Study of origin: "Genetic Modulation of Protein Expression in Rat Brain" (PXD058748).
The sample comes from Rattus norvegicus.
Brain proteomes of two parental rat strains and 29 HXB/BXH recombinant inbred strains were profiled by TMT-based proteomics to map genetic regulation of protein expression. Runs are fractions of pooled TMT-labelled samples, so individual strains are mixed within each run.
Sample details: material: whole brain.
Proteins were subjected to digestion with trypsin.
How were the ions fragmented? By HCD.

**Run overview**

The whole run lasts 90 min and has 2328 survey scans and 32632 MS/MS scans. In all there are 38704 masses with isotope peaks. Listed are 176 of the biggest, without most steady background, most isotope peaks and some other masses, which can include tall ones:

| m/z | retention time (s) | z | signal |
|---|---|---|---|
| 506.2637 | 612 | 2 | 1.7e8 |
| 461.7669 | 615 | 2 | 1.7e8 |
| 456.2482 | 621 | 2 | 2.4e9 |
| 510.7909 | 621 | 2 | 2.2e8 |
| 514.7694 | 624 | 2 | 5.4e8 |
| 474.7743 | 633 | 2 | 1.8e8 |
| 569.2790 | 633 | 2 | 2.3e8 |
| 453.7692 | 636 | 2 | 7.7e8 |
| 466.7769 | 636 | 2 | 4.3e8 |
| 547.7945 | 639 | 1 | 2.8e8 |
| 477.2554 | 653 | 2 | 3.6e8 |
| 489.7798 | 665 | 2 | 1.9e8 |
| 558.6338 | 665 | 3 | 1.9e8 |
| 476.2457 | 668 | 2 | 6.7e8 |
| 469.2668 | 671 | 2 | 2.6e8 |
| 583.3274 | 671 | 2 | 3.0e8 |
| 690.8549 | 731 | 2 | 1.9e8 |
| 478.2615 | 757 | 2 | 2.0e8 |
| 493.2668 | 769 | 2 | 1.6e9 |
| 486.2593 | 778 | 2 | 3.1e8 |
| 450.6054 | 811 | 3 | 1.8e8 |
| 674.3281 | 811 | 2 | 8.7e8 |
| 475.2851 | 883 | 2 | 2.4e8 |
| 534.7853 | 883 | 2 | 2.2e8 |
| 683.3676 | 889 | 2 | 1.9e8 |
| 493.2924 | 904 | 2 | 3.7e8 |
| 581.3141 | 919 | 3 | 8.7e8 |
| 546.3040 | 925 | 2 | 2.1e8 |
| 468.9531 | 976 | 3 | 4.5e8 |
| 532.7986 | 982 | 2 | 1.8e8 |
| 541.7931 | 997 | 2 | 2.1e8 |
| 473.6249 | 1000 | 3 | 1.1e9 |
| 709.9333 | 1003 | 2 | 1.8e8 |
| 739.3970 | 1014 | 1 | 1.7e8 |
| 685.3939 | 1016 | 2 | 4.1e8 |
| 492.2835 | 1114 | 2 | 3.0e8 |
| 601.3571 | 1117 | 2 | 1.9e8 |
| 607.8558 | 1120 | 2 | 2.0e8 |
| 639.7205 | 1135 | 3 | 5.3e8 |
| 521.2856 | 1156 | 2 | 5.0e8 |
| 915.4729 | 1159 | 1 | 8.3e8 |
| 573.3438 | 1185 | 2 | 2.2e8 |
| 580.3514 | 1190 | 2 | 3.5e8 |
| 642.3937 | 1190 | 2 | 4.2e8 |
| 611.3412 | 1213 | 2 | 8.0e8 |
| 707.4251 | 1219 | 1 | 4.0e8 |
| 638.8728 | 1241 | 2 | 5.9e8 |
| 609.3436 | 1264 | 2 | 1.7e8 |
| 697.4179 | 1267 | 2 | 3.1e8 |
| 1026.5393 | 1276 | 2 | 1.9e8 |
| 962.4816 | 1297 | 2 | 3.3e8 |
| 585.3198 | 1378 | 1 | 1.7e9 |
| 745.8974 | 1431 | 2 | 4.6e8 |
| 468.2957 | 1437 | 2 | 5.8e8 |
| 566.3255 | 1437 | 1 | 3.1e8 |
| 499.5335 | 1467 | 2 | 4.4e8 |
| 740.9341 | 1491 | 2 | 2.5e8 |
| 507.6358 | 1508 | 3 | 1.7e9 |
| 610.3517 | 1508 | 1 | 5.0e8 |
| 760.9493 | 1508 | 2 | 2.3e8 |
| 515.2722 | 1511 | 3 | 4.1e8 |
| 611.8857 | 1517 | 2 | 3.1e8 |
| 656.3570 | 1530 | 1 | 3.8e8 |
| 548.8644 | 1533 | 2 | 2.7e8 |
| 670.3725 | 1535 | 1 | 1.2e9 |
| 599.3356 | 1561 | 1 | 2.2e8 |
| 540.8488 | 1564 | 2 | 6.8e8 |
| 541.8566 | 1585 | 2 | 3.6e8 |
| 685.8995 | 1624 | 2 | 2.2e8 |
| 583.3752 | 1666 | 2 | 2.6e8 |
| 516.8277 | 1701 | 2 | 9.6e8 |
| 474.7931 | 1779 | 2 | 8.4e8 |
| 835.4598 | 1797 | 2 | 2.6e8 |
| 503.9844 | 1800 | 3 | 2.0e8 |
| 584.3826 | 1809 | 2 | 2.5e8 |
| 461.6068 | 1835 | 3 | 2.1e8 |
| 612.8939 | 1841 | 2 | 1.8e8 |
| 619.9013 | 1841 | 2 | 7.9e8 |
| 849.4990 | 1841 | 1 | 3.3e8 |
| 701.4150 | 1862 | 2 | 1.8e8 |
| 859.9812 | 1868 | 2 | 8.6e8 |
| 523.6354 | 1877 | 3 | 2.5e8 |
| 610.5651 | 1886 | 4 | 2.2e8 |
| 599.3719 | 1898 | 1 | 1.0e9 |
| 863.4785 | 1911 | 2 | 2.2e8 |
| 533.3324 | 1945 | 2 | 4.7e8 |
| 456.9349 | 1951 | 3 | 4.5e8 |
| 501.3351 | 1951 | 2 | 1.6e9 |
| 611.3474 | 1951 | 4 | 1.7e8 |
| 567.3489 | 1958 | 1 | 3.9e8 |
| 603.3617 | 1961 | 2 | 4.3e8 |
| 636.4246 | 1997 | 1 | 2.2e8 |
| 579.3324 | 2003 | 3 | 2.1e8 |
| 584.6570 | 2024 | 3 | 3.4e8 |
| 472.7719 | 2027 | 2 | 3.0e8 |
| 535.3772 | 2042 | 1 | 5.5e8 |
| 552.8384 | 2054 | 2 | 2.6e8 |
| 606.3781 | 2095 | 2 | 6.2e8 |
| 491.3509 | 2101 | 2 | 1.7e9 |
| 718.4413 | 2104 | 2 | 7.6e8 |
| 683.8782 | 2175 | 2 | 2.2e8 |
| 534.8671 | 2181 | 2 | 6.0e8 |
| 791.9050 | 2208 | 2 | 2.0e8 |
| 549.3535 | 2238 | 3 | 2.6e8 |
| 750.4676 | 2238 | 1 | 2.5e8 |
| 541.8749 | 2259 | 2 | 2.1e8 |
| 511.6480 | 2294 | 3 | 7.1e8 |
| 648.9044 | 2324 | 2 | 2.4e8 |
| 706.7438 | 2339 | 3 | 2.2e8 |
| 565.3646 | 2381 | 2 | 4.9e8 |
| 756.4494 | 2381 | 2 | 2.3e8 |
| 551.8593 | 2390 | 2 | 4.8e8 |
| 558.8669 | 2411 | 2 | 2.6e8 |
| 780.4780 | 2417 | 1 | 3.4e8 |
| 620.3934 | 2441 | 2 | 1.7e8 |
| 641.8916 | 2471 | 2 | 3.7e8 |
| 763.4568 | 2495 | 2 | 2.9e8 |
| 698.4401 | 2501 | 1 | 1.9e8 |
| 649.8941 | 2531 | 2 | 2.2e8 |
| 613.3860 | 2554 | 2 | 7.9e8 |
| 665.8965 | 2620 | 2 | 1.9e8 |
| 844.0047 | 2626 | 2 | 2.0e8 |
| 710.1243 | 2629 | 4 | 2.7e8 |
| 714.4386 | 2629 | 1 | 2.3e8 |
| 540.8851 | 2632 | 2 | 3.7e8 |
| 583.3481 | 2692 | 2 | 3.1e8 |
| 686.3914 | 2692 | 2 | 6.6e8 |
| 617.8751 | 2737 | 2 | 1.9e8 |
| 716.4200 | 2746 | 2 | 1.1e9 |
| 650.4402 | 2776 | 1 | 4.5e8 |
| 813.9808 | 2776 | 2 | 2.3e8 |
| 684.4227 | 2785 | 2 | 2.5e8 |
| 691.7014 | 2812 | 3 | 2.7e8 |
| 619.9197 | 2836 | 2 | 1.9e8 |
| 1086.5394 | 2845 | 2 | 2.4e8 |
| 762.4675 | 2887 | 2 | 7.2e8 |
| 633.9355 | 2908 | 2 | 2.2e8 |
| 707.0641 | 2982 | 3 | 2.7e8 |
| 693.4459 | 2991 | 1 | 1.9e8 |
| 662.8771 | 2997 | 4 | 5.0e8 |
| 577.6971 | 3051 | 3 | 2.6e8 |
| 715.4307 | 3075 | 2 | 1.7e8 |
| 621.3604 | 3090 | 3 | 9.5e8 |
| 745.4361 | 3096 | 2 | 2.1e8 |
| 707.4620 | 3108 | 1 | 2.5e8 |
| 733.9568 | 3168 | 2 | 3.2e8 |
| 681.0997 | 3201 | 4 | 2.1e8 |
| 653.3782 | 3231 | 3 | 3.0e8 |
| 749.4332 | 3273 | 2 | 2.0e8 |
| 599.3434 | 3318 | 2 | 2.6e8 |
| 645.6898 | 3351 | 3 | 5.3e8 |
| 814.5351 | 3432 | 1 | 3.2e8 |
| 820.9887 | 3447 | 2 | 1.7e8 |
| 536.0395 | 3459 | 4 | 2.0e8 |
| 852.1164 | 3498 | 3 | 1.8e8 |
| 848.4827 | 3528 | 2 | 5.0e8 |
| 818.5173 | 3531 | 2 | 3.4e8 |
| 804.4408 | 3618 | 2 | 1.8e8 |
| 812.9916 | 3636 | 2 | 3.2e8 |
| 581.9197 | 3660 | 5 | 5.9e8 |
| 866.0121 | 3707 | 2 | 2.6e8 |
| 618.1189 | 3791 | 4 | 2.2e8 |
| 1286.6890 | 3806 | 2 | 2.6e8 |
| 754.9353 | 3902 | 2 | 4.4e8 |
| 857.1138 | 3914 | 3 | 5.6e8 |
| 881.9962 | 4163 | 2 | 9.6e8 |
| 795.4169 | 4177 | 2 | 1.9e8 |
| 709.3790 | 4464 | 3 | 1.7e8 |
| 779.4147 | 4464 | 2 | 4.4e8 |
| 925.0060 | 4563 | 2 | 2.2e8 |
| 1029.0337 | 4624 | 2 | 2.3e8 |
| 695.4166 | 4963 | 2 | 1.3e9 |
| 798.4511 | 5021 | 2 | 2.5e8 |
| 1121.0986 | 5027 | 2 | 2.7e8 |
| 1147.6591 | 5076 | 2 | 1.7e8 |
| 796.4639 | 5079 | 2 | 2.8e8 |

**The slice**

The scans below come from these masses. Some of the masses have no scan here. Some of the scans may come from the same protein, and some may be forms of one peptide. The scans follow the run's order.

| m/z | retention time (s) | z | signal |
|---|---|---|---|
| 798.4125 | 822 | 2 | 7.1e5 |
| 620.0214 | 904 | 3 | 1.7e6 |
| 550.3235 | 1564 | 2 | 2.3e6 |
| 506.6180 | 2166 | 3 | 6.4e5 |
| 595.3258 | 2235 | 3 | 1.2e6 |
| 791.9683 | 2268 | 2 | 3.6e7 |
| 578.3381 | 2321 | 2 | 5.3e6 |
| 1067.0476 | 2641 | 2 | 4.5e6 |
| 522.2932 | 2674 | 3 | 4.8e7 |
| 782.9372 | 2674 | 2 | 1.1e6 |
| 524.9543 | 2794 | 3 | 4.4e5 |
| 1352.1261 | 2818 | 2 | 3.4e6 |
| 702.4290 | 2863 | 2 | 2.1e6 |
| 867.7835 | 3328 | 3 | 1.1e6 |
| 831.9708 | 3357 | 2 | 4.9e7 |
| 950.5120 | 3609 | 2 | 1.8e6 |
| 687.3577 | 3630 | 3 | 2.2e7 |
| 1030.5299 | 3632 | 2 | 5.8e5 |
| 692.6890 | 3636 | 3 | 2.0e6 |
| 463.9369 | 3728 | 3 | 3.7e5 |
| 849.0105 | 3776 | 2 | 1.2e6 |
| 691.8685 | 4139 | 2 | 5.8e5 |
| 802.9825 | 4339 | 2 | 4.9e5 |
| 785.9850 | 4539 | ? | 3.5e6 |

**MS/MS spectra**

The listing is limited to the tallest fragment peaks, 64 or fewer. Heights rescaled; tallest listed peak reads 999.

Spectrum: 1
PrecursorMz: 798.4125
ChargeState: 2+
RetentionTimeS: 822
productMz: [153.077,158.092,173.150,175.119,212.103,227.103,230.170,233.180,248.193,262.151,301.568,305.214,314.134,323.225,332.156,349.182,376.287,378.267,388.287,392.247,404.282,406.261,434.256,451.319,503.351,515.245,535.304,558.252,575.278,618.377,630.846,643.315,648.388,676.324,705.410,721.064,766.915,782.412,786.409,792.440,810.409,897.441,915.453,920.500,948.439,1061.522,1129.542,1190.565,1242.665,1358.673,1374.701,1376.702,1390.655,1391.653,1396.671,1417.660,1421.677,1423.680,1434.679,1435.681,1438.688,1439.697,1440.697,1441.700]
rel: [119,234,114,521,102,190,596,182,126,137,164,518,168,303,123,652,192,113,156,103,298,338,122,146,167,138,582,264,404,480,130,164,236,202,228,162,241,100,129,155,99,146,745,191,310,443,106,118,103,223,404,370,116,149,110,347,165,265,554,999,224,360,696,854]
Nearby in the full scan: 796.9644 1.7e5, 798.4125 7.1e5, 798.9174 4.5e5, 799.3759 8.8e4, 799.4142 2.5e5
Suggested sequence: [TMTpro]-TELGSQTPESSR (0.99)
Source protein: KAT8 regulatory NSL complex subunit 2 (Kansl2, Q6AY70)
Fragment assignments: 158.092 y1-17 | 175.119 y1 | 262.151 y2 | 305.214 tag ion | 314.134 int PES | 332.156 y3-17 | 349.182 y3 | 378.267 a1 | 406.261 b1 | 535.304 b2 | 558.252 y5-17 | 575.278 y5 | 648.388 b3 | 676.324 y6 | 705.410 b4 | 792.440 b5 | 920.500 b6 | 948.439 y9 | 1061.522 y10 | 1190.565 y11

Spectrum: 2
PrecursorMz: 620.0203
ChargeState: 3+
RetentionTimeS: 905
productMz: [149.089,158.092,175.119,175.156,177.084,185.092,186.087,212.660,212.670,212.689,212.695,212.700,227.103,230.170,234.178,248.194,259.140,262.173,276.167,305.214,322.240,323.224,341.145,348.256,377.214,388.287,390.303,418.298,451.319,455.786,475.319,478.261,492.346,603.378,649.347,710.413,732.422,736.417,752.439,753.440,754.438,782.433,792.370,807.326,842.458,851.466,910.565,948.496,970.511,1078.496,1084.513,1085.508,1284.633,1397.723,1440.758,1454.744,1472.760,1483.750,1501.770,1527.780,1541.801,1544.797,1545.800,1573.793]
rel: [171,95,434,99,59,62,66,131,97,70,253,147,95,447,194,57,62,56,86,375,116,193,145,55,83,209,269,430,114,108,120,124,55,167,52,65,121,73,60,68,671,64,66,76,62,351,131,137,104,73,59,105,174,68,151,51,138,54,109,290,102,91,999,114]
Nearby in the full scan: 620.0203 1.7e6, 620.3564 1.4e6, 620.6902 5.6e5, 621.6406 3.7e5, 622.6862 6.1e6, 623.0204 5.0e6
Suggested sequence: [TMTpro]-IGQETDK[TMTpro]TTTR (0.99)
Source protein: Nck-associated protein 1 (Nckap1, P55161)
Fragment assignments: 158.092 y1-17 | 175.119 y1 | 259.140 y2-17 | 276.167 y2 | 305.214 tag ion | 377.214 y3 | 390.303 a1 | 418.298 b1 | 455.786 y5^2 | 475.319 b2 | 478.261 y4 | 603.378 b3 | 732.422 b4 | 910.565 y5 | 948.496 b6 | 1440.758 y10

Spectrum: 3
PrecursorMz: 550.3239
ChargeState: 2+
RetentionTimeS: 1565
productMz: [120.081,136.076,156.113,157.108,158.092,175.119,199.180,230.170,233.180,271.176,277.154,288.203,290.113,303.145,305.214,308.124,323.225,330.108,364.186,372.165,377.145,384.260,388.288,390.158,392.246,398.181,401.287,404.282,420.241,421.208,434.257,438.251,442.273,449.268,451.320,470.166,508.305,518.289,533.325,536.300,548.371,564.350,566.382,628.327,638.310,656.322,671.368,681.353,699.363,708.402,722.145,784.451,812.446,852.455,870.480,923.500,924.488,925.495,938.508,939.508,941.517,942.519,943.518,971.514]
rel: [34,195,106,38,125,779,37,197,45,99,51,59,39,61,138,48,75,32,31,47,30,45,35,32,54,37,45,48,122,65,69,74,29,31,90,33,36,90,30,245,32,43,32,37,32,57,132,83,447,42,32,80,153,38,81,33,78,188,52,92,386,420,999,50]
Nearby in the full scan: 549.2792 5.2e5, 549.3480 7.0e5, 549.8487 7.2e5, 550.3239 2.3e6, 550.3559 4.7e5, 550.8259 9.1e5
Suggested sequence: [TMTpro]-SGSYLIR (0.85) or [TMTpro]-SGSYLLR (0.10)
Mass alone cannot separate the I and L versions.
Source protein: Ras GTPase-activating protein 1 (Rasa1, P50904)
Fragment assignments for the first candidate: 136.076 immonium Y | 157.108 y1-18 | 158.092 y1-17 | 175.119 y1 | 271.176 y2-17 | 288.203 y2 | 290.113 int GSY-18 | 305.214 tag ion | 308.124 int GSY | 364.186 int SYL | 384.260 y3-17 | 392.246 b1 | 401.287 y3 | 421.208 int GSYL | 449.268 b2 | 508.305 a3 | 518.289 b3-18 | 536.300 b3 | 564.350 y4 | 671.368 a4 | 681.353 b4-18 | 699.363 b4 | 708.402 y6 | 784.451 a5 | 812.446 b5

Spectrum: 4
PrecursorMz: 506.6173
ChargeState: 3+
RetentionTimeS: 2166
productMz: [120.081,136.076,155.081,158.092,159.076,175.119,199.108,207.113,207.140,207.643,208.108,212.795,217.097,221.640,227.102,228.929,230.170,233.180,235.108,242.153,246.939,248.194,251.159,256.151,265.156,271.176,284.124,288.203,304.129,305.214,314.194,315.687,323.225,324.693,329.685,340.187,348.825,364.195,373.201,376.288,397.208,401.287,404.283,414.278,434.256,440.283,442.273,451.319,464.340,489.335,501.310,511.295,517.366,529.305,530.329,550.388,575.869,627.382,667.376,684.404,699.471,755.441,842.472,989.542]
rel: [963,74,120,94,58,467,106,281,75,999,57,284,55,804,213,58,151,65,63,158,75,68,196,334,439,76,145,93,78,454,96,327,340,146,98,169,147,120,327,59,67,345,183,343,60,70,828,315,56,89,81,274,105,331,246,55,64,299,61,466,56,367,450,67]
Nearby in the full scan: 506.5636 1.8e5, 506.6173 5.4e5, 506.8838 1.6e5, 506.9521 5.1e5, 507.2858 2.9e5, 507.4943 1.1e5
Suggested sequence: [TMTpro]-HSFSAGPELLR (0.99)
Source protein: ARFGEF family member 3 (Arfgef3, A0A8I5ZMK5)
Fragment assignments: 120.081 immonium F | 155.081 int GP | 158.092 y1-17 | 159.076 int SA | 175.119 y1 | 199.108 int PE-28 | 207.113 int SF-28 | 217.097 int SF-18 | 221.640 b1^2 | 227.102 int PE | 235.108 int SF | 256.151 b2-18^2 | 265.156 b2^2 | 271.176 y2-17 | 284.124 int GPE | 288.203 y2 | 305.214 tag ion | 314.194 y5^2 | 329.685 b3-18^2 | 340.187 int PEL | 373.201 b4-18^2 | 397.208 int GPEL | 401.287 y3 | 414.278 a1 | 442.273 b1 | 501.310 a2 | 511.295 b2-18 | 529.305 b2 | 530.329 y4 | 627.382 y5 | 667.376 y6-17 | 684.404 y6 | 755.441 y7 | 842.472 y8 | 989.542 y9

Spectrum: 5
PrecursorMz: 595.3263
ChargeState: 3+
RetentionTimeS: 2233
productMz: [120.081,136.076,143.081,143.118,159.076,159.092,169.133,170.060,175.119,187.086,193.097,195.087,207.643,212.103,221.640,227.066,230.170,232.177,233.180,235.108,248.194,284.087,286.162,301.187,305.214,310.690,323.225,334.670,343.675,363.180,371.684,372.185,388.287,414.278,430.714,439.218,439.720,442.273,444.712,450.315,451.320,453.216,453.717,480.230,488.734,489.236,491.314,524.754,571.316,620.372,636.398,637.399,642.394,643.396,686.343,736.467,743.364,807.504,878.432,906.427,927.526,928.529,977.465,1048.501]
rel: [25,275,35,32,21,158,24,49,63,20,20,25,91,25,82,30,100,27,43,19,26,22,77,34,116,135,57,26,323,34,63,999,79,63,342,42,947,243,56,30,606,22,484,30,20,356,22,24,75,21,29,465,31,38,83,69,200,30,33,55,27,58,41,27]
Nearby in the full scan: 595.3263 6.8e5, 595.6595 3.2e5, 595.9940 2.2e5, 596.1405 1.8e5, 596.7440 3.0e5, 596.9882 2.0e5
Suggested sequence: [TMTpro]-HEDGYAAVWK[TMTpro] (0.99)
Source protein: Immunoglobulin superfamily, DCC subclass, member 4 (Igdcc4, A0ABK0LS12)
Fragment assignments: 136.076 immonium Y | 143.081 int AA | 159.092 immonium W | 221.640 b1^2 | 235.108 int YA | 286.162 b2^2 | 305.214 tag ion | 310.690 y2-17^2 | 334.670 b3-18^2 | 343.675 b3^2 | 363.180 b4-18^2 | 372.185 b4^2 | 414.278 a1 | 442.273 b1 | 444.712 b5-18^2 | 451.320 y1 | 453.717 b5^2 | 480.230 b6-18^2 | 489.236 b6^2 | 524.754 b7^2 | 571.316 b2 | 620.372 y2-17 | 637.399 y2 | 686.343 b3 | 736.467 y3 | 743.364 b4 | 807.504 y4 | 878.432 a5 | 906.427 b5 | 977.465 b6 | 1048.501 b7

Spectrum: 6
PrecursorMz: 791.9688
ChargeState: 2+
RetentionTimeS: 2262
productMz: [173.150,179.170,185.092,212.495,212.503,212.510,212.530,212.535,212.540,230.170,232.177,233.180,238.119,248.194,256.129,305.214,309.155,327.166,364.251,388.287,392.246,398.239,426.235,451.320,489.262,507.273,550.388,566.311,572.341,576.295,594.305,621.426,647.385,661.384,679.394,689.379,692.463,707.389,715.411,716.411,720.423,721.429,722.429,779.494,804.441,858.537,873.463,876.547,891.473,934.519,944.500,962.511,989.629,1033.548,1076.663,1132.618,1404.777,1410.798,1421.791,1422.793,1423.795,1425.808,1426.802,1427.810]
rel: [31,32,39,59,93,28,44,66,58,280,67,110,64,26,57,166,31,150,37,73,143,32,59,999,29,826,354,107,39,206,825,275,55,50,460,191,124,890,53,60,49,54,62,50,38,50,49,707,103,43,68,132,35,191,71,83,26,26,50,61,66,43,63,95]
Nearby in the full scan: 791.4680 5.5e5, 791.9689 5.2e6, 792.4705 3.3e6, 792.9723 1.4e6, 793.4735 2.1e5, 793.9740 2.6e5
Suggested sequence: [TMTpro]-SDSLPSAAVK[TMTpro] (0.99)
Source protein: Reticulon-3 (Rtn3, Q6RJR6)
Fragment assignments: 185.092 int PS | 238.119 int PSA-18 | 256.129 int PSA | 305.214 tag ion | 327.166 int PSAA | 364.251 a1 | 392.246 b1 | 426.235 int PSAAV | 451.320 y1 | 489.262 b2-18 | 507.273 b2 | 550.388 y2 | 566.311 a3 | 576.295 b3-18 | 594.305 b3 | 621.426 y3 | 679.394 a4 | 689.379 b4-18 | 692.463 y4 | 707.389 b4 | 779.494 y5 | 804.441 b5 | 858.537 y6-18 | 873.463 b6-18 | 876.547 y6 | 891.473 b6 | 934.519 a7 | 944.500 b7-18 | 962.511 b7 | 989.629 y7 | 1033.548 b8 | 1076.663 y8 | 1132.618 b9

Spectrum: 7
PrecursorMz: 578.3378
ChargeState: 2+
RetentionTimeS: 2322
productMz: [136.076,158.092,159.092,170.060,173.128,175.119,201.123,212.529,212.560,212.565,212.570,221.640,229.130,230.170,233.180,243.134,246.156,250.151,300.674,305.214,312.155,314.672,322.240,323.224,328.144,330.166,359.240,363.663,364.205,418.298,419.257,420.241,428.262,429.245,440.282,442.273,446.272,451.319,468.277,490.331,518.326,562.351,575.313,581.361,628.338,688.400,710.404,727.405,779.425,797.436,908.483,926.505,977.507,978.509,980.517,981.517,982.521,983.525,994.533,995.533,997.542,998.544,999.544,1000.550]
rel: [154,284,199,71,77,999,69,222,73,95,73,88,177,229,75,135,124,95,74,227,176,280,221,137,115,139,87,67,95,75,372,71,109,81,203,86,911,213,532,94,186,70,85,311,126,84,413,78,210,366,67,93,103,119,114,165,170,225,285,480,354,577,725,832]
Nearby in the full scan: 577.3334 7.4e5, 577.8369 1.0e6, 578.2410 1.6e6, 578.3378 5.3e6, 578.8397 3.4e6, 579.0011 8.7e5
Suggested sequence: [TMTpro]-YIESLAR (0.98)
Source protein: Cytoplasmic linker associated protein 1 (Clasp1, F1LNQ9)
Fragment assignments: 136.076 immonium Y | 158.092 y1-17 | 175.119 y1 | 229.130 y2-17 | 246.156 y2 | 305.214 tag ion | 312.155 int IES-18 | 330.166 int IES | 359.240 y3 | 428.262 y4-18 | 429.245 y4-17 | 440.282 a1 | 446.272 y4 | 468.277 b1 | 575.313 y5 | 581.361 b2 | 688.400 y6 | 710.404 b3 | 779.425 b4-18 | 797.436 b4

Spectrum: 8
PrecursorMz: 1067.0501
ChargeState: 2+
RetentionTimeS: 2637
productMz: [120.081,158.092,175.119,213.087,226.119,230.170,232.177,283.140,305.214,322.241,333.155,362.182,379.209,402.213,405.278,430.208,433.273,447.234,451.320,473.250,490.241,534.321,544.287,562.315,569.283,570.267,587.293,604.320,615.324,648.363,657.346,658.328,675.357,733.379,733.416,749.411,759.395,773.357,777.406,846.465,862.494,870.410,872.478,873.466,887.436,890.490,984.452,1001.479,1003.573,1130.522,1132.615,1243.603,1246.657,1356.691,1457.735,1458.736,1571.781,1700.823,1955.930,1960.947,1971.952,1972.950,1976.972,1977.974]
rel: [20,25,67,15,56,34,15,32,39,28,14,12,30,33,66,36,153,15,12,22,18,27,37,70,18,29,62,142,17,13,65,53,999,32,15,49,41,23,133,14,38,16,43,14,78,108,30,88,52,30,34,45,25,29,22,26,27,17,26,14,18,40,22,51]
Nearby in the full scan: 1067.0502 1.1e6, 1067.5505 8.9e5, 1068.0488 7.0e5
Suggested sequence: [TMTpro]-QENTIIENPDAPQGFR (0.99)
Source protein: ARFGEF family member 3 (Arfgef3, A0A8I5ZMK5)
Fragment assignments: 120.081 immonium F | 158.092 y1-17 | 175.119 y1 | 213.087 int PD | 226.119 int PQ | 283.140 int PQG | 305.214 tag ion | 333.155 int QGF | 362.182 y3-17 | 379.209 y3 | 405.278 a1 | 430.208 int PQGF | 433.273 b1 | 490.241 y4-17 | 534.321 a2 | 562.315 b2 | 587.293 y5-17 | 604.320 y5 | 648.363 a3 | 658.328 y6-17 | 675.357 y6 | 749.411 a4 | 759.395 b4-18 | 773.357 y7-17 | 777.406 b4 | 862.494 a5 | 870.410 y8-17 | 872.478 b5-18 | 873.466 b5-17 | 887.436 y8 | 890.490 b5 | 984.452 y9-17 | 1001.479 y9 | 1003.573 b6 | 1130.522 y10 | 1132.615 b7 | 1243.603 y11 | 1246.657 b8 | 1356.691 y12 | 1457.735 y13 | 1458.736 b10 | 1571.781 y14 | 1700.823 y15

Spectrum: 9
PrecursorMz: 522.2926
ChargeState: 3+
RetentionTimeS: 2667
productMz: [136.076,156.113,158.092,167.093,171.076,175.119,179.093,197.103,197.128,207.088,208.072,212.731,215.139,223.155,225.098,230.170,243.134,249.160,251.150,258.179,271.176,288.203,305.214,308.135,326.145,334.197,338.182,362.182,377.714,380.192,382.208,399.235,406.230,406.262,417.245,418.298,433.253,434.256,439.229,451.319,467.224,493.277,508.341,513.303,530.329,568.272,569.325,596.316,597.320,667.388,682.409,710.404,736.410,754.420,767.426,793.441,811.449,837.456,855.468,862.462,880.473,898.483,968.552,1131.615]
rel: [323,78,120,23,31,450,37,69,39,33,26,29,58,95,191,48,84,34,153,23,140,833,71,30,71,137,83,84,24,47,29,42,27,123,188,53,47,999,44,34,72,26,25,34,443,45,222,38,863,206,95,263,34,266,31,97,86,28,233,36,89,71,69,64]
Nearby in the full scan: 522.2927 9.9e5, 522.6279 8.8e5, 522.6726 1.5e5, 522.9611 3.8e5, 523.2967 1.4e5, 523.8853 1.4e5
Suggested sequence: [TMTpro]-EYLTSHLEIR (0.99)
Source protein: Nck-associated protein 1 (Nckap1, P55161)
Fragment assignments: 136.076 immonium Y | 158.092 y1-17 | 175.119 y1 | 197.103 int SH-28 | 197.128 int LT-18 | 207.088 int SH-18 | 215.139 int LT | 223.155 int HL-28 | 225.098 int SH | 243.134 int LE | 251.150 int HL | 271.176 y2-17 | 288.203 y2 | 305.214 tag ion | 308.135 int TSH-18 | 326.145 int TSH | 334.197 y5^2 | 338.182 int SHL | 362.182 int HLE-18 | 377.714 y6^2 | 380.192 int HLE | 399.235 y3-18 | 406.262 a1 | 417.245 y3 | 434.256 b1 | 439.229 int LTSH | 467.224 int SHLE | 493.277 int HLEI | 513.303 y4-17 | 530.329 y4 | 569.325 a2 | 597.320 b2 | 667.388 y5 | 682.409 a3 | 710.404 b3 | 736.410 y6-18 | 754.420 y6 | 793.441 b4-18 | 811.449 b4 | 837.456 y7-18 | 855.468 y7 | 880.473 b5-18 | 898.483 b5 | 968.552 y8 | 1131.615 y9

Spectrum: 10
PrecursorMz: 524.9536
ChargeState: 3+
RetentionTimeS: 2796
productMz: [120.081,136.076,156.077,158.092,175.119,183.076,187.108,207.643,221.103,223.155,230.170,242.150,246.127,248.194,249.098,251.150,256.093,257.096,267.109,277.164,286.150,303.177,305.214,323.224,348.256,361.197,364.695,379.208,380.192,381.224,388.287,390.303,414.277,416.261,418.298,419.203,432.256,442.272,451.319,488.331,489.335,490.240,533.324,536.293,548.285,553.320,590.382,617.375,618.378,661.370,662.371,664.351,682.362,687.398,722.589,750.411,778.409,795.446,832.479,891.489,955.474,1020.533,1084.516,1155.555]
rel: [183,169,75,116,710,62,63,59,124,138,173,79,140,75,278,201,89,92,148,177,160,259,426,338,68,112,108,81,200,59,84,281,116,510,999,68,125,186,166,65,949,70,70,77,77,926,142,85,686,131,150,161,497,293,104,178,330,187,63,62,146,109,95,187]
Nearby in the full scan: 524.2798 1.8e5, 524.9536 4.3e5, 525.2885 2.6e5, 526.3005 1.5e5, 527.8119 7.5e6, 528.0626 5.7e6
Suggested sequence: [TMTpro]-LAEC[Carbamidomethyl]LEHLQR (0.99)
Source protein: Calmodulin-binding transcription activator 1 (Camta1, A0A8I6G9L6)
Fragment assignments: 158.092 y1-17 | 175.119 y1 | 223.155 int HL-28 | 242.150 int LQ | 249.098 int EH-18 | 251.150 int HL | 267.109 int EH | 277.164 y4^2 | 286.150 y2-17 | 303.177 y2 | 305.214 tag ion | 379.208 int HLQ | 380.192 int LEH | 390.303 a1 | 416.261 y3 | 418.298 b1 | 489.335 b2 | 536.293 y4-17 | 553.320 y4 | 590.382 a3 | 618.378 b3 | 664.351 y5-18 | 682.362 y5 | 750.411 a4 | 778.409 b4 | 795.446 y6 | 891.489 b5 | 955.474 y7 | 1020.533 b6 | 1084.516 y8 | 1155.555 y9

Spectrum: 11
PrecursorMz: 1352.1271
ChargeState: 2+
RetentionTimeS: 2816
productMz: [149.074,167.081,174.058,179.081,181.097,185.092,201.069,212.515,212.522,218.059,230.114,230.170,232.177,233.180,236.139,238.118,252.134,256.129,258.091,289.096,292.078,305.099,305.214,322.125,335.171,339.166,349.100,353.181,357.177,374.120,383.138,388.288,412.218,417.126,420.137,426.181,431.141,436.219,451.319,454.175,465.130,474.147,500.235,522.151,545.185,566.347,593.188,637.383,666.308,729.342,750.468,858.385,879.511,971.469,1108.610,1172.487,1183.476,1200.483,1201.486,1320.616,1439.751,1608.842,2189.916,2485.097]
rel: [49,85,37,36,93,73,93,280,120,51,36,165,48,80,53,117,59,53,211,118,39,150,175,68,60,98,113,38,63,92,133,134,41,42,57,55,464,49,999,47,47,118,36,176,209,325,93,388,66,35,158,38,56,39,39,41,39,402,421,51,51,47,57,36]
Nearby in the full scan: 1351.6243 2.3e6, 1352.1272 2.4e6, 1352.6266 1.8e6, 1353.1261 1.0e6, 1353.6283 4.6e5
Suggested sequence: [Acetyl]-MMC[Carbamidomethyl]GAPSATM[Oxidation]PATTETQEIADK[TMTpro] (0.90)
Source protein: Cystatin-B (Cstb, P01041)
Fragment assignments: 174.058 b1 | 238.118 int APS-18 | 256.129 int APS | 289.096 int C[Carbamidomethyl]GA | 305.099 b2 | 305.214 tag ion | 349.100 int MC[Carbamidomethyl]G | 357.177 int PSAT | 420.137 int MC[Carbamidomethyl]GA | 451.319 y1 | 465.130 b3 | 500.235 int PATTE | 522.151 b4 | 566.347 y2 | 593.188 b5 | 637.383 y3 | 750.468 y4 | 879.511 y5 | 1108.610 y7 | 1200.483 b12-64 | 1201.486 b12-64+i | 1439.751 y10

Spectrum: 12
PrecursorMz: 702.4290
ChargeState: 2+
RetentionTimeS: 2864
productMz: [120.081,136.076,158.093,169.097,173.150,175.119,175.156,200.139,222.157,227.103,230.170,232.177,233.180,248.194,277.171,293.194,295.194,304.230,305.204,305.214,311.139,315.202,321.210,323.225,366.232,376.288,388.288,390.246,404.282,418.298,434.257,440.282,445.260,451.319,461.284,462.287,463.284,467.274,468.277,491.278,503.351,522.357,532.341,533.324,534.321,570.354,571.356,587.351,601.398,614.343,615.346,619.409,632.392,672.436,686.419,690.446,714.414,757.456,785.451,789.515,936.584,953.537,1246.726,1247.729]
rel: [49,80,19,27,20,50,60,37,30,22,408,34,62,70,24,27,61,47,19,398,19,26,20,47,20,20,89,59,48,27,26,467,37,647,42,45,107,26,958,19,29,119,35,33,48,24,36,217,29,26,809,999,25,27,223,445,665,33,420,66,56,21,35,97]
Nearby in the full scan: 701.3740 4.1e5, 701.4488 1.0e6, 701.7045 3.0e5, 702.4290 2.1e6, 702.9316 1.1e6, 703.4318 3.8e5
Suggested sequence: [TMTpro]-YFVAPAK[TMTpro] (0.99)
Source protein: Laminin subunit gamma-1 (Lamc1, F1MAA7)
Fragment assignments: 120.081 immonium F | 136.076 immonium Y | 169.097 int AP | 305.214 tag ion | 440.282 a1 | 451.319 y1 | 468.277 b1 | 522.357 y2 | 587.351 a2 | 601.398 y3-18 | 615.346 b2 | 619.409 y3 | 672.436 y4-18 | 686.419 a3 | 690.446 y4 | 714.414 b3 | 757.456 a4 | 785.451 b4 | 789.515 y5 | 936.584 y6 | 953.537 b6

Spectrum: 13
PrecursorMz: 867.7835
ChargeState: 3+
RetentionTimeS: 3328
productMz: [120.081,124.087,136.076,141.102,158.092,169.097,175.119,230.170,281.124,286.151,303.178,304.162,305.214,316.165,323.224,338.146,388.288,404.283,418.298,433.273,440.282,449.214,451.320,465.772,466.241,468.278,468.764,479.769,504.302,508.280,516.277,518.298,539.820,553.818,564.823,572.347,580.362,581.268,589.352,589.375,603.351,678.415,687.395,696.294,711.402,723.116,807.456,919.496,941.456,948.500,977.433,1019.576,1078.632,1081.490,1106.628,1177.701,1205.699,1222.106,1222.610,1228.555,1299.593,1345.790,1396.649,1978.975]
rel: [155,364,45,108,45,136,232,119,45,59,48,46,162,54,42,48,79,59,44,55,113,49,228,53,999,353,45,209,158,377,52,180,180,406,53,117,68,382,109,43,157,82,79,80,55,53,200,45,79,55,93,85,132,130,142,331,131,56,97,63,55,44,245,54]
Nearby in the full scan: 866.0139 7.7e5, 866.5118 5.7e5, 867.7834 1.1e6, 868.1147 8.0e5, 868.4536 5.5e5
Suggested sequence: [TMTpro]-QRPYSVAVPAFSQGLDDYGAR (0.99)
Source protein: BAR/IMD domain-containing adapter protein 2 (Baiap2, Q6GMN2)
Fragment assignments: 120.081 immonium F | 136.076 immonium Y | 141.102 int PA-28 | 158.092 y1-17 | 169.097 int PA | 175.119 y1 | 286.151 y3-17 | 303.178 y3 | 305.214 tag ion | 316.165 int PAF | 433.273 b1 | 449.214 y4-17 | 466.241 y4 | 468.764 b5^2 | 518.298 b6^2 | 553.818 b7^2 | 572.347 b2-17 | 581.268 y5 | 589.375 b2 | 603.351 b8^2 | 687.395 b10^2 | 696.294 y6 | 919.496 b5-17 | 977.433 y9-17 | 1078.632 a7 | 1081.490 y10 | 1106.628 b7 | 1177.701 a8 | 1205.699 b8 | 1228.555 y11 | 1299.593 y12 | 1396.649 y13

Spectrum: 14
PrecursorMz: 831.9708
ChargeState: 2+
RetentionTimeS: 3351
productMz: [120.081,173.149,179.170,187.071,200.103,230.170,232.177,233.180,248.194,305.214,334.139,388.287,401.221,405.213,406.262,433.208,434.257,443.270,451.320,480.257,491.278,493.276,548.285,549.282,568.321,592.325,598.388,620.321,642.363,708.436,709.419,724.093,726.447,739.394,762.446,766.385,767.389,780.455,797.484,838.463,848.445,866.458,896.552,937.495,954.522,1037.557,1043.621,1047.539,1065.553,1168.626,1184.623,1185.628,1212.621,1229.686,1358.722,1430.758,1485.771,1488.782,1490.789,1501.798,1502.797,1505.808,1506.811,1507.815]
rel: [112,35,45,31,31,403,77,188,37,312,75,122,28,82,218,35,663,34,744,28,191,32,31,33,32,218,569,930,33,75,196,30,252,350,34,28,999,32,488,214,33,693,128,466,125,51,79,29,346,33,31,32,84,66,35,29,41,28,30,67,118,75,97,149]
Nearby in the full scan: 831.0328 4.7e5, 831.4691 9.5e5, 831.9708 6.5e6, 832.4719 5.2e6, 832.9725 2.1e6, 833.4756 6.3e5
Suggested sequence: [TMTpro]-EGEFVAQFK[TMTpro] (0.99)
Source protein: Proliferation-associated protein 2G4 (Pa2g4, Q6AYD3)
Fragment assignments: 120.081 immonium F | 187.071 int GE | 200.103 int AQ | 305.214 tag ion | 334.139 int GEF | 406.262 a1 | 433.208 int GEFV | 434.257 b1 | 451.320 y1 | 491.278 b2 | 592.325 a3 | 598.388 y2 | 620.321 b3 | 708.436 y3-18 | 709.419 y3-17 | 726.447 y3 | 739.394 a4 | 767.389 b4 | 780.455 y4-17 | 797.484 y4 | 838.463 a5 | 848.445 b5-18 | 866.458 b5 | 896.552 y5 | 937.495 b6 | 1037.557 a7 | 1043.621 y6 | 1047.539 b7-18 | 1065.553 b7 | 1184.623 a8 | 1185.628 a8+i | 1212.621 b8 | 1229.686 y8

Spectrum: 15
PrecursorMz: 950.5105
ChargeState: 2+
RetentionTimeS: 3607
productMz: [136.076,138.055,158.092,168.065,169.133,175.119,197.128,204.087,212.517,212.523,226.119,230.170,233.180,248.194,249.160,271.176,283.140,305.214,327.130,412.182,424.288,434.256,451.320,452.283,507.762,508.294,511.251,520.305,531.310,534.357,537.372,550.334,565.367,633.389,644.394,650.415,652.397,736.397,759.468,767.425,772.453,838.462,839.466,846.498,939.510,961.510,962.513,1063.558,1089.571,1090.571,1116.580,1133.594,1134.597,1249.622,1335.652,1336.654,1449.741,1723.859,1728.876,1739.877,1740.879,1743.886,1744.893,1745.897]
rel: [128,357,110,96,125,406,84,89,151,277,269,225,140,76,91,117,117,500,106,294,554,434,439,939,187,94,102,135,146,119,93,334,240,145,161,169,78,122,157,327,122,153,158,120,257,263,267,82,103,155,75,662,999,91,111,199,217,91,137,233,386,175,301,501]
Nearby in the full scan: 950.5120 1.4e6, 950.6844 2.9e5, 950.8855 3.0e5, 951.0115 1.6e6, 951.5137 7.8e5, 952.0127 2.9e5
Suggested sequence: [TMTpro]-FISDATPQGEVYLR (0.99)
Source protein: TBC1 domain family member 7 (Tbc1d7, A0ABK0M1L8)
Fragment assignments: 136.076 immonium Y | 158.092 y1-17 | 175.119 y1 | 271.176 y2-17 | 283.140 int PQG | 305.214 tag ion | 412.182 int PQGE | 424.288 a1 | 452.283 b1 | 511.251 int PQGEV | 537.372 a2 | 550.334 y4 | 565.367 b2 | 652.397 b3 | 736.397 y6 | 767.425 b4 | 838.462 b5 | 839.466 b5+i | 939.510 b6 | 961.510 y8 | 962.513 y8+i | 1133.594 y10 | 1335.652 y12 | 1449.741 b11

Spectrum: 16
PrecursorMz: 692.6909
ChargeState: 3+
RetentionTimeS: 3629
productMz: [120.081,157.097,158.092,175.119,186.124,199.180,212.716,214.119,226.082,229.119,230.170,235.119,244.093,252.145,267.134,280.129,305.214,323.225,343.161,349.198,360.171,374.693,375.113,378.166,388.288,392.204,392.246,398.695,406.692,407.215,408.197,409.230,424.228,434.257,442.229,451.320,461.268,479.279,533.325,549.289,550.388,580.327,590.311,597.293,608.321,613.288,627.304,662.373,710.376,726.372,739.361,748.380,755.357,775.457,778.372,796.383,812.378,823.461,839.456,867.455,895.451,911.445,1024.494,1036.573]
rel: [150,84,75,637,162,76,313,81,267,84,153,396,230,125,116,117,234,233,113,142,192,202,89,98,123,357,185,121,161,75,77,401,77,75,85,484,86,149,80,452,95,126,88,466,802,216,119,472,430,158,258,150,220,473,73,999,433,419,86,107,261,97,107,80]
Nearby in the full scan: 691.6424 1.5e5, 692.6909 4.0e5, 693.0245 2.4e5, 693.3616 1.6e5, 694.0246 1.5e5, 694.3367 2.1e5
Suggested sequence: [TMTpro]-SSEM[Oxidation]GVENVILGMPHR (0.90) or [TMTpro]-SSEMGVENVILGM[Oxidation]PHR (0.10)
Same sequence; the site is what is uncertain.
Source protein: 2-oxoglutarate dehydrogenase-like, mitochondrial (Ogdhl, D3ZQD3)
Fragment assignments for the first candidate: 158.092 y1-17 | 175.119 y1 | 305.214 tag ion | 343.161 int VEN | 392.204 y3-17 | 392.246 b1 | 409.230 y3 | 442.229 int VENV | 461.268 b2-18 | 479.279 b2 | 580.327 a3 | 590.311 b3-18 | 597.293 y5 | 608.321 b3 | 710.376 y6 | 748.380 b5-64 | 755.357 b4 | 812.378 b5 | 823.461 y7 | 911.445 b6 | 1036.573 y9

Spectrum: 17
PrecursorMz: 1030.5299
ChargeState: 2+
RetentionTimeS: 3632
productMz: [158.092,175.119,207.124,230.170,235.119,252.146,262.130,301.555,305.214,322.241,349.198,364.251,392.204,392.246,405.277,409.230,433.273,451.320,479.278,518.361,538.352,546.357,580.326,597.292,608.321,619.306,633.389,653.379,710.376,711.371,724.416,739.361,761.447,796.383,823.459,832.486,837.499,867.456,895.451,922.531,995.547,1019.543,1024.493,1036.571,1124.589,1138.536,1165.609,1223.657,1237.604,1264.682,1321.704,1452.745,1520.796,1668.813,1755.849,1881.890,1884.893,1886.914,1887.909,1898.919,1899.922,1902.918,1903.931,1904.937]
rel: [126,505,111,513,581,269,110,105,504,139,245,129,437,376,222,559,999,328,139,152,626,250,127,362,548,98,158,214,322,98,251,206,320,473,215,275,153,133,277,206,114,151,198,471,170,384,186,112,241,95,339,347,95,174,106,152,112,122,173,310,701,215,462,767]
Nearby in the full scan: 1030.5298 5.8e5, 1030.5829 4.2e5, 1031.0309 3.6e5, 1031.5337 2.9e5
Compared with scan 16, the neutral mass is about 16.01 Da lighter. Recurring here: that scan's b2, b3, y1, y3, y5, y6, y7 and y9. Moved by the same mass: scan 16's b4 to 739.361, b5 to 796.383, b6 to 895.451.
Suggested sequence: [TMTpro]-SSEMGVENVILGMPHR (0.99)
Source protein: 2-oxoglutarate dehydrogenase-like, mitochondrial (Ogdhl, D3ZQD3)
Fragment assignments: 158.092 y1-17 | 175.119 y1 | 207.124 int PH-28 | 235.119 int PH | 305.214 tag ion | 364.251 a1 | 392.204 y3-17 | 392.246 b1 | 409.230 y3 | 479.278 b2 | 580.326 a3 | 597.292 y5 | 608.321 b3 | 710.376 y6 | 711.371 a4 | 739.361 b4 | 796.383 b5 | 823.459 y7 | 867.456 a6 | 895.451 b6 | 922.531 y8 | 1019.543 y9-17 | 1024.493 b7 | 1036.571 y9 | 1138.536 b8 | 1165.609 y10 | 1237.604 b9 | 1264.682 y11 | 1321.704 y12 | 1452.745 y13 | 1520.796 b12 | 1668.813 y15

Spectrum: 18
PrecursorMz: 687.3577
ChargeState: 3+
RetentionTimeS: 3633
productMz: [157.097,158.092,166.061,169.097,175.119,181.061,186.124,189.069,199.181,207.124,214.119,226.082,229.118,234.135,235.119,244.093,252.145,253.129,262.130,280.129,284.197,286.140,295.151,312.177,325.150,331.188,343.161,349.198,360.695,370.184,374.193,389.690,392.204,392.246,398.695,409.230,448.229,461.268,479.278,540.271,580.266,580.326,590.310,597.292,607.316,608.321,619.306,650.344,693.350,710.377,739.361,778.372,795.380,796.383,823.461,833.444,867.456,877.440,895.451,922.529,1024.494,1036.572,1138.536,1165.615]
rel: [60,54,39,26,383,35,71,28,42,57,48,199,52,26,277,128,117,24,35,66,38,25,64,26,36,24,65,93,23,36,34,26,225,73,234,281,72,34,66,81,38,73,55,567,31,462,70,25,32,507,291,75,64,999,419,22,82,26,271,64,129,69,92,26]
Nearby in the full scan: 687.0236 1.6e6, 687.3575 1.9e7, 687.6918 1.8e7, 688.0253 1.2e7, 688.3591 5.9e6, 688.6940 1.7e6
The same neutral mass as scan 17, in a different charge state and at about the same time. Shared peaks include that scan's y1, y3, y5, y6, y7, y8, y9 and y10.
Suggested sequence: [TMTpro]-SSEMGVENVILGMPHR (0.99)
Source protein: 2-oxoglutarate dehydrogenase-like, mitochondrial (Ogdhl, D3ZQD3)
Fragment assignments: 157.097 int GV | 158.092 y1-17 | 175.119 y1 | 186.124 int NV-28 | 189.069 int MG | 207.124 int PH-28 | 214.119 int NV | 226.082 int EN-18 | 229.118 int VE | 235.119 int PH | 244.093 int EN | 284.197 int ILG | 286.140 int GVE | 295.151 y2-17 | 312.177 y2 | 325.150 int VEN-18 | 343.161 int VEN | 392.204 y3-17 | 392.246 b1 | 409.230 y3 | 461.268 b2-18 | 479.278 b2 | 540.271 y4 | 580.266 y5-17 | 580.326 a3 | 590.310 b3-18 | 597.292 y5 | 608.321 b3 | 693.350 y6-17 | 710.377 y6 | 739.361 b4 | 778.372 b5-18 | 796.383 b5 | 823.461 y7 | 867.456 a6 | 877.440 b6-18 | 895.451 b6 | 922.529 y8 | 1024.494 b7 | 1036.572 y9 | 1138.536 b8 | 1165.615 y10

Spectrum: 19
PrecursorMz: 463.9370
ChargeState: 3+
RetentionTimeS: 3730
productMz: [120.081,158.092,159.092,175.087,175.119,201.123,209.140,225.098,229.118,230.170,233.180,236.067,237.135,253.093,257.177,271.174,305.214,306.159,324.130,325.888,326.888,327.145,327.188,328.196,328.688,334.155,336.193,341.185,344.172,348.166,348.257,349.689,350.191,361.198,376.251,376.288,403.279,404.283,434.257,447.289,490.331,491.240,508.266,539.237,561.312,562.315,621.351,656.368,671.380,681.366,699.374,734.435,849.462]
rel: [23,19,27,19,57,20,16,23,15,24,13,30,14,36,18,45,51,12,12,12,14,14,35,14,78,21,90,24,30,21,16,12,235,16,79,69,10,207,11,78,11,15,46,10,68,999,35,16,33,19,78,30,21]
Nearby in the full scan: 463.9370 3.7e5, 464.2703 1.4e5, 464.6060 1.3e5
Suggested sequence: [TMTpro]-VHDLIFWR (0.99)
Source protein: Reticulon-3 (Rtn3, Q6RJR6)
Fragment assignments: 120.081 immonium F | 158.092 y1-17 | 159.092 immonium W | 175.119 y1 | 271.174 b2^2 | 305.214 tag ion | 328.688 b3^2 | 344.172 y2-17 | 361.198 y2 | 376.288 a1 | 404.283 b1 | 491.240 y3-17 | 508.266 y3 | 621.351 y4 | 656.368 b3 | 734.435 y5 | 849.462 y6

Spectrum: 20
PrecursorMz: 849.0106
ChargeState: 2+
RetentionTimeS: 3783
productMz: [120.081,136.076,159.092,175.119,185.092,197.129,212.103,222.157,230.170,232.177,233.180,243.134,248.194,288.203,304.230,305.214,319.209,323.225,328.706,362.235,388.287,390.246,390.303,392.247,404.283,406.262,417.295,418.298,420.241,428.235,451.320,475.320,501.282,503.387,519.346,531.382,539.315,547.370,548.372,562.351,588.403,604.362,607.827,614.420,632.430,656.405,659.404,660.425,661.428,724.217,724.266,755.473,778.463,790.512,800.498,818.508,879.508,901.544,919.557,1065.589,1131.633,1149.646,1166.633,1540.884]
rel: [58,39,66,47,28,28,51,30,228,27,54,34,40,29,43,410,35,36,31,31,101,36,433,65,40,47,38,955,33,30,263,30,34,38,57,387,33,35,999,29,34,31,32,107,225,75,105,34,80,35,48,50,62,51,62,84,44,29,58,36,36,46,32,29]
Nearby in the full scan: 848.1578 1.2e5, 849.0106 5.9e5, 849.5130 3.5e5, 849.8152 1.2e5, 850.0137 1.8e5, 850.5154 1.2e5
Suggested sequence: [TMTpro]-IITWTTEPK[TMTpro] (0.99)
Source protein: Cytoplasmic linker associated protein 1 (Clasp1, F1LNQ9)
Fragment assignments: 159.092 immonium W | 305.214 tag ion | 390.303 a1 | 418.298 b1 | 451.320 y1 | 503.387 a2 | 531.382 b2 | 548.372 y2 | 614.420 b3-18 | 632.430 b3 | 659.404 y3-18 | 778.463 y4 | 790.512 a4 | 800.498 b4-18 | 818.508 b4 | 879.508 y5 | 901.544 b5-18 | 919.557 b5 | 1065.589 y6 | 1131.633 b7-18 | 1149.646 b7 | 1166.633 y7

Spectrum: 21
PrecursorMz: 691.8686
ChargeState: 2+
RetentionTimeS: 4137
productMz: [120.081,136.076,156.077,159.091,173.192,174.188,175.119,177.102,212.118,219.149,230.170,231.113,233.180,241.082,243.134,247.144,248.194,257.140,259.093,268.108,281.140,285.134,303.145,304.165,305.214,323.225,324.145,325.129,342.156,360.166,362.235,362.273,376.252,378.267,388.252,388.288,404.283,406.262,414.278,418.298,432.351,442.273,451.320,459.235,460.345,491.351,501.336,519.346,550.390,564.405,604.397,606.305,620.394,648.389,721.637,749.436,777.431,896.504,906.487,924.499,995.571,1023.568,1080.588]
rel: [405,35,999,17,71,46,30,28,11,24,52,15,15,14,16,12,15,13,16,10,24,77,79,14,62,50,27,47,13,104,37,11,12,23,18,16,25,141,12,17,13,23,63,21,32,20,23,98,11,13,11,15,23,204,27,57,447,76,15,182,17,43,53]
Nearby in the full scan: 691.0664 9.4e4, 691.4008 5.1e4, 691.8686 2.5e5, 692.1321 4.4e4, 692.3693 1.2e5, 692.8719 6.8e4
Suggested sequence: [TMTpro]-TLEEFVGFH (0.99)
Source protein: Protein fem-1 homolog B (Fem1b, P0C6P7)
Fragment assignments: 120.081 immonium F | 156.077 y1 | 219.149 int FV-28 | 241.082 int EE-18 | 243.134 int LE | 247.144 int FV | 259.093 int EE | 285.134 y2-18 | 303.145 y2 | 304.165 int FVG | 305.214 tag ion | 342.156 y3-18 | 360.166 y3 | 378.267 a1 | 406.262 b1 | 459.235 y4 | 491.351 a2 | 501.336 b2-18 | 519.346 b2 | 606.305 y5 | 620.394 a3 | 648.389 b3 | 749.436 a4 | 777.431 b4 | 896.504 a5 | 906.487 b5-18 | 924.499 b5 | 995.571 a6 | 1023.568 b6 | 1080.588 b7

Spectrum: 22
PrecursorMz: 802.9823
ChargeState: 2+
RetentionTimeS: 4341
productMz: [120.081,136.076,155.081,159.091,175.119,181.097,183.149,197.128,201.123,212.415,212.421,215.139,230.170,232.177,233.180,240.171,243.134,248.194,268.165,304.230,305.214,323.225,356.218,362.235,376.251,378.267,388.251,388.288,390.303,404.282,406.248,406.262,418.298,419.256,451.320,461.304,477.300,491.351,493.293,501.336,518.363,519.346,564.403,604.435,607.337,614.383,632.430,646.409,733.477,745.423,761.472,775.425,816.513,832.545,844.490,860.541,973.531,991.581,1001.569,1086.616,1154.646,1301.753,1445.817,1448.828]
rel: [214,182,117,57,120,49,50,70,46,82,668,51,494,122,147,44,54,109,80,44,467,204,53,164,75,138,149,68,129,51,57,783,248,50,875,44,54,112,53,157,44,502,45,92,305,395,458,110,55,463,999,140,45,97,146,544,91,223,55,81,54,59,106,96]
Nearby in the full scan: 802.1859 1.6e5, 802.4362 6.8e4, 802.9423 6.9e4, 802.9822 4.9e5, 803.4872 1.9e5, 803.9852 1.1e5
Suggested sequence: [TMTpro]-TILEVMYK[TMTpro] (0.99)
Source protein: Ig-like domain-containing protein (A0ABK0LF01)
Fragment assignments: 136.076 immonium Y | 215.139 int LE-28 | 243.134 int LE | 305.214 tag ion | 356.218 int ILE | 378.267 a1 | 406.262 b1 | 451.320 y1 | 491.351 a2 | 501.336 b2-18 | 519.346 b2 | 604.435 a3 | 614.383 y2 | 632.430 b3 | 733.477 a4 | 745.423 y3 | 761.472 b4 | 832.545 a5 | 844.490 y4 | 860.541 b5 | 973.531 y5 | 991.581 b6 | 1086.616 y6 | 1154.646 b7

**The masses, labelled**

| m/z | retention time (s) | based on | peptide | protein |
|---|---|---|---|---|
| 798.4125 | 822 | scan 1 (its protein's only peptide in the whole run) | [TMTpro]-TELGSQTPESSR | Kansl2 (rests on one peptide) |
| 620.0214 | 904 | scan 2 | [TMTpro]-IGQETDK[TMTpro]TTTR | Nckap1 |
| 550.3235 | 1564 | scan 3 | [TMTpro]-SGSYLIR | Rasa1 |
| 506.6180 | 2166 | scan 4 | [TMTpro]-HSFSAGPELLR | Arfgef3 |
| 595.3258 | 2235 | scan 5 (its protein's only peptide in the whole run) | [TMTpro]-HEDGYAAVWK[TMTpro] | Igdcc4 (rests on one peptide) |
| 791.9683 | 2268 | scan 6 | [TMTpro]-SDSLPSAAVK[TMTpro] | Rtn3 |
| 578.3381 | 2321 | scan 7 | [TMTpro]-YIESLAR | Clasp1 |
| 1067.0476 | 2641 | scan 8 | [TMTpro]-QENTIIENPDAPQGFR | Arfgef3 |
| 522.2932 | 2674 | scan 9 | [TMTpro]-EYLTSHLEIR | Nckap1 |
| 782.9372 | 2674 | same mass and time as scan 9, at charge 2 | [TMTpro]-EYLTSHLEIR | Nckap1 |
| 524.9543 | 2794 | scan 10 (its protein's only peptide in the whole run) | [TMTpro]-LAEC[Carbamidomethyl]LEHLQR | Camta1 (rests on one peptide) |
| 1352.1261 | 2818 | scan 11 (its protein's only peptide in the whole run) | [Acetyl]-MMC[Carbamidomethyl]GAPSATM[Oxidation]PATTETQEIADK[TMTpro] | Cstb (rests on one peptide) |
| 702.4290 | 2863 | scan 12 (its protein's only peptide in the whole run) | [TMTpro]-YFVAPAK[TMTpro] | Lamc1 (rests on one peptide) |
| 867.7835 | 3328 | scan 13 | [TMTpro]-QRPYSVAVPAFSQGLDDYGAR | Baiap2 |
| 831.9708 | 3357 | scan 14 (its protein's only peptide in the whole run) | [TMTpro]-EGEFVAQFK[TMTpro] | Pa2g4 (rests on one peptide) |
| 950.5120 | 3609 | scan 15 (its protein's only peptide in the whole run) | [TMTpro]-FISDATPQGEVYLR | Tbc1d7 (rests on one peptide) |
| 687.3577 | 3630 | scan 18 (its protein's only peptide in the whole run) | [TMTpro]-SSEMGVENVILGMPHR | Ogdhl (rests on one peptide) |
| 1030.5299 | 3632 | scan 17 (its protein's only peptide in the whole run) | [TMTpro]-SSEMGVENVILGMPHR | Ogdhl (rests on one peptide) |
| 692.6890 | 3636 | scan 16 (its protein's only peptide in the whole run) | [TMTpro]-SSEM[Oxidation]GVENVILGMPHR (site uncertain) | Ogdhl (rests on one peptide) |
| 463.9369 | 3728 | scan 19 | [TMTpro]-VHDLIFWR | Rtn3 |
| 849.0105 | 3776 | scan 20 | [TMTpro]-IITWTTEPK[TMTpro] | Clasp1 |
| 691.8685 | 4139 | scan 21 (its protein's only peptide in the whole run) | [TMTpro]-TLEEFVGFH | Fem1b (rests on one peptide) |
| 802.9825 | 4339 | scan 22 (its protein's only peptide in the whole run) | [TMTpro]-TILEVMYK[TMTpro] | Ig-like domain-containing protein (A0ABK0LF01) (rests on one peptide) |
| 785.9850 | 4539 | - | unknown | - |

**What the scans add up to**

- Scans 2 and 9: 2 peptides of Nck-associated protein 1 (Nckap1, P55161). These scans cover residues 706-715 and 1069-1079 of its 1128 residues.
- Scans 4 and 8: 2 peptides of ARFGEF family member 3 (Arfgef3, A0A8I5ZMK5). These scans cover residues 178-193 and 2072-2082 of its 2171 residues.
- Scans 6 and 19: 2 peptides of Reticulon-3 (Rtn3, Q6RJR6). These scans cover residues 462-471 and 752-759 of its 940 residues.
- Scans 7 and 20: 2 peptides of Cytoplasmic linker associated protein 1 (Clasp1, F1LNQ9). These scans cover residues 1041-1047 and 1067-1075 of its 1578 residues.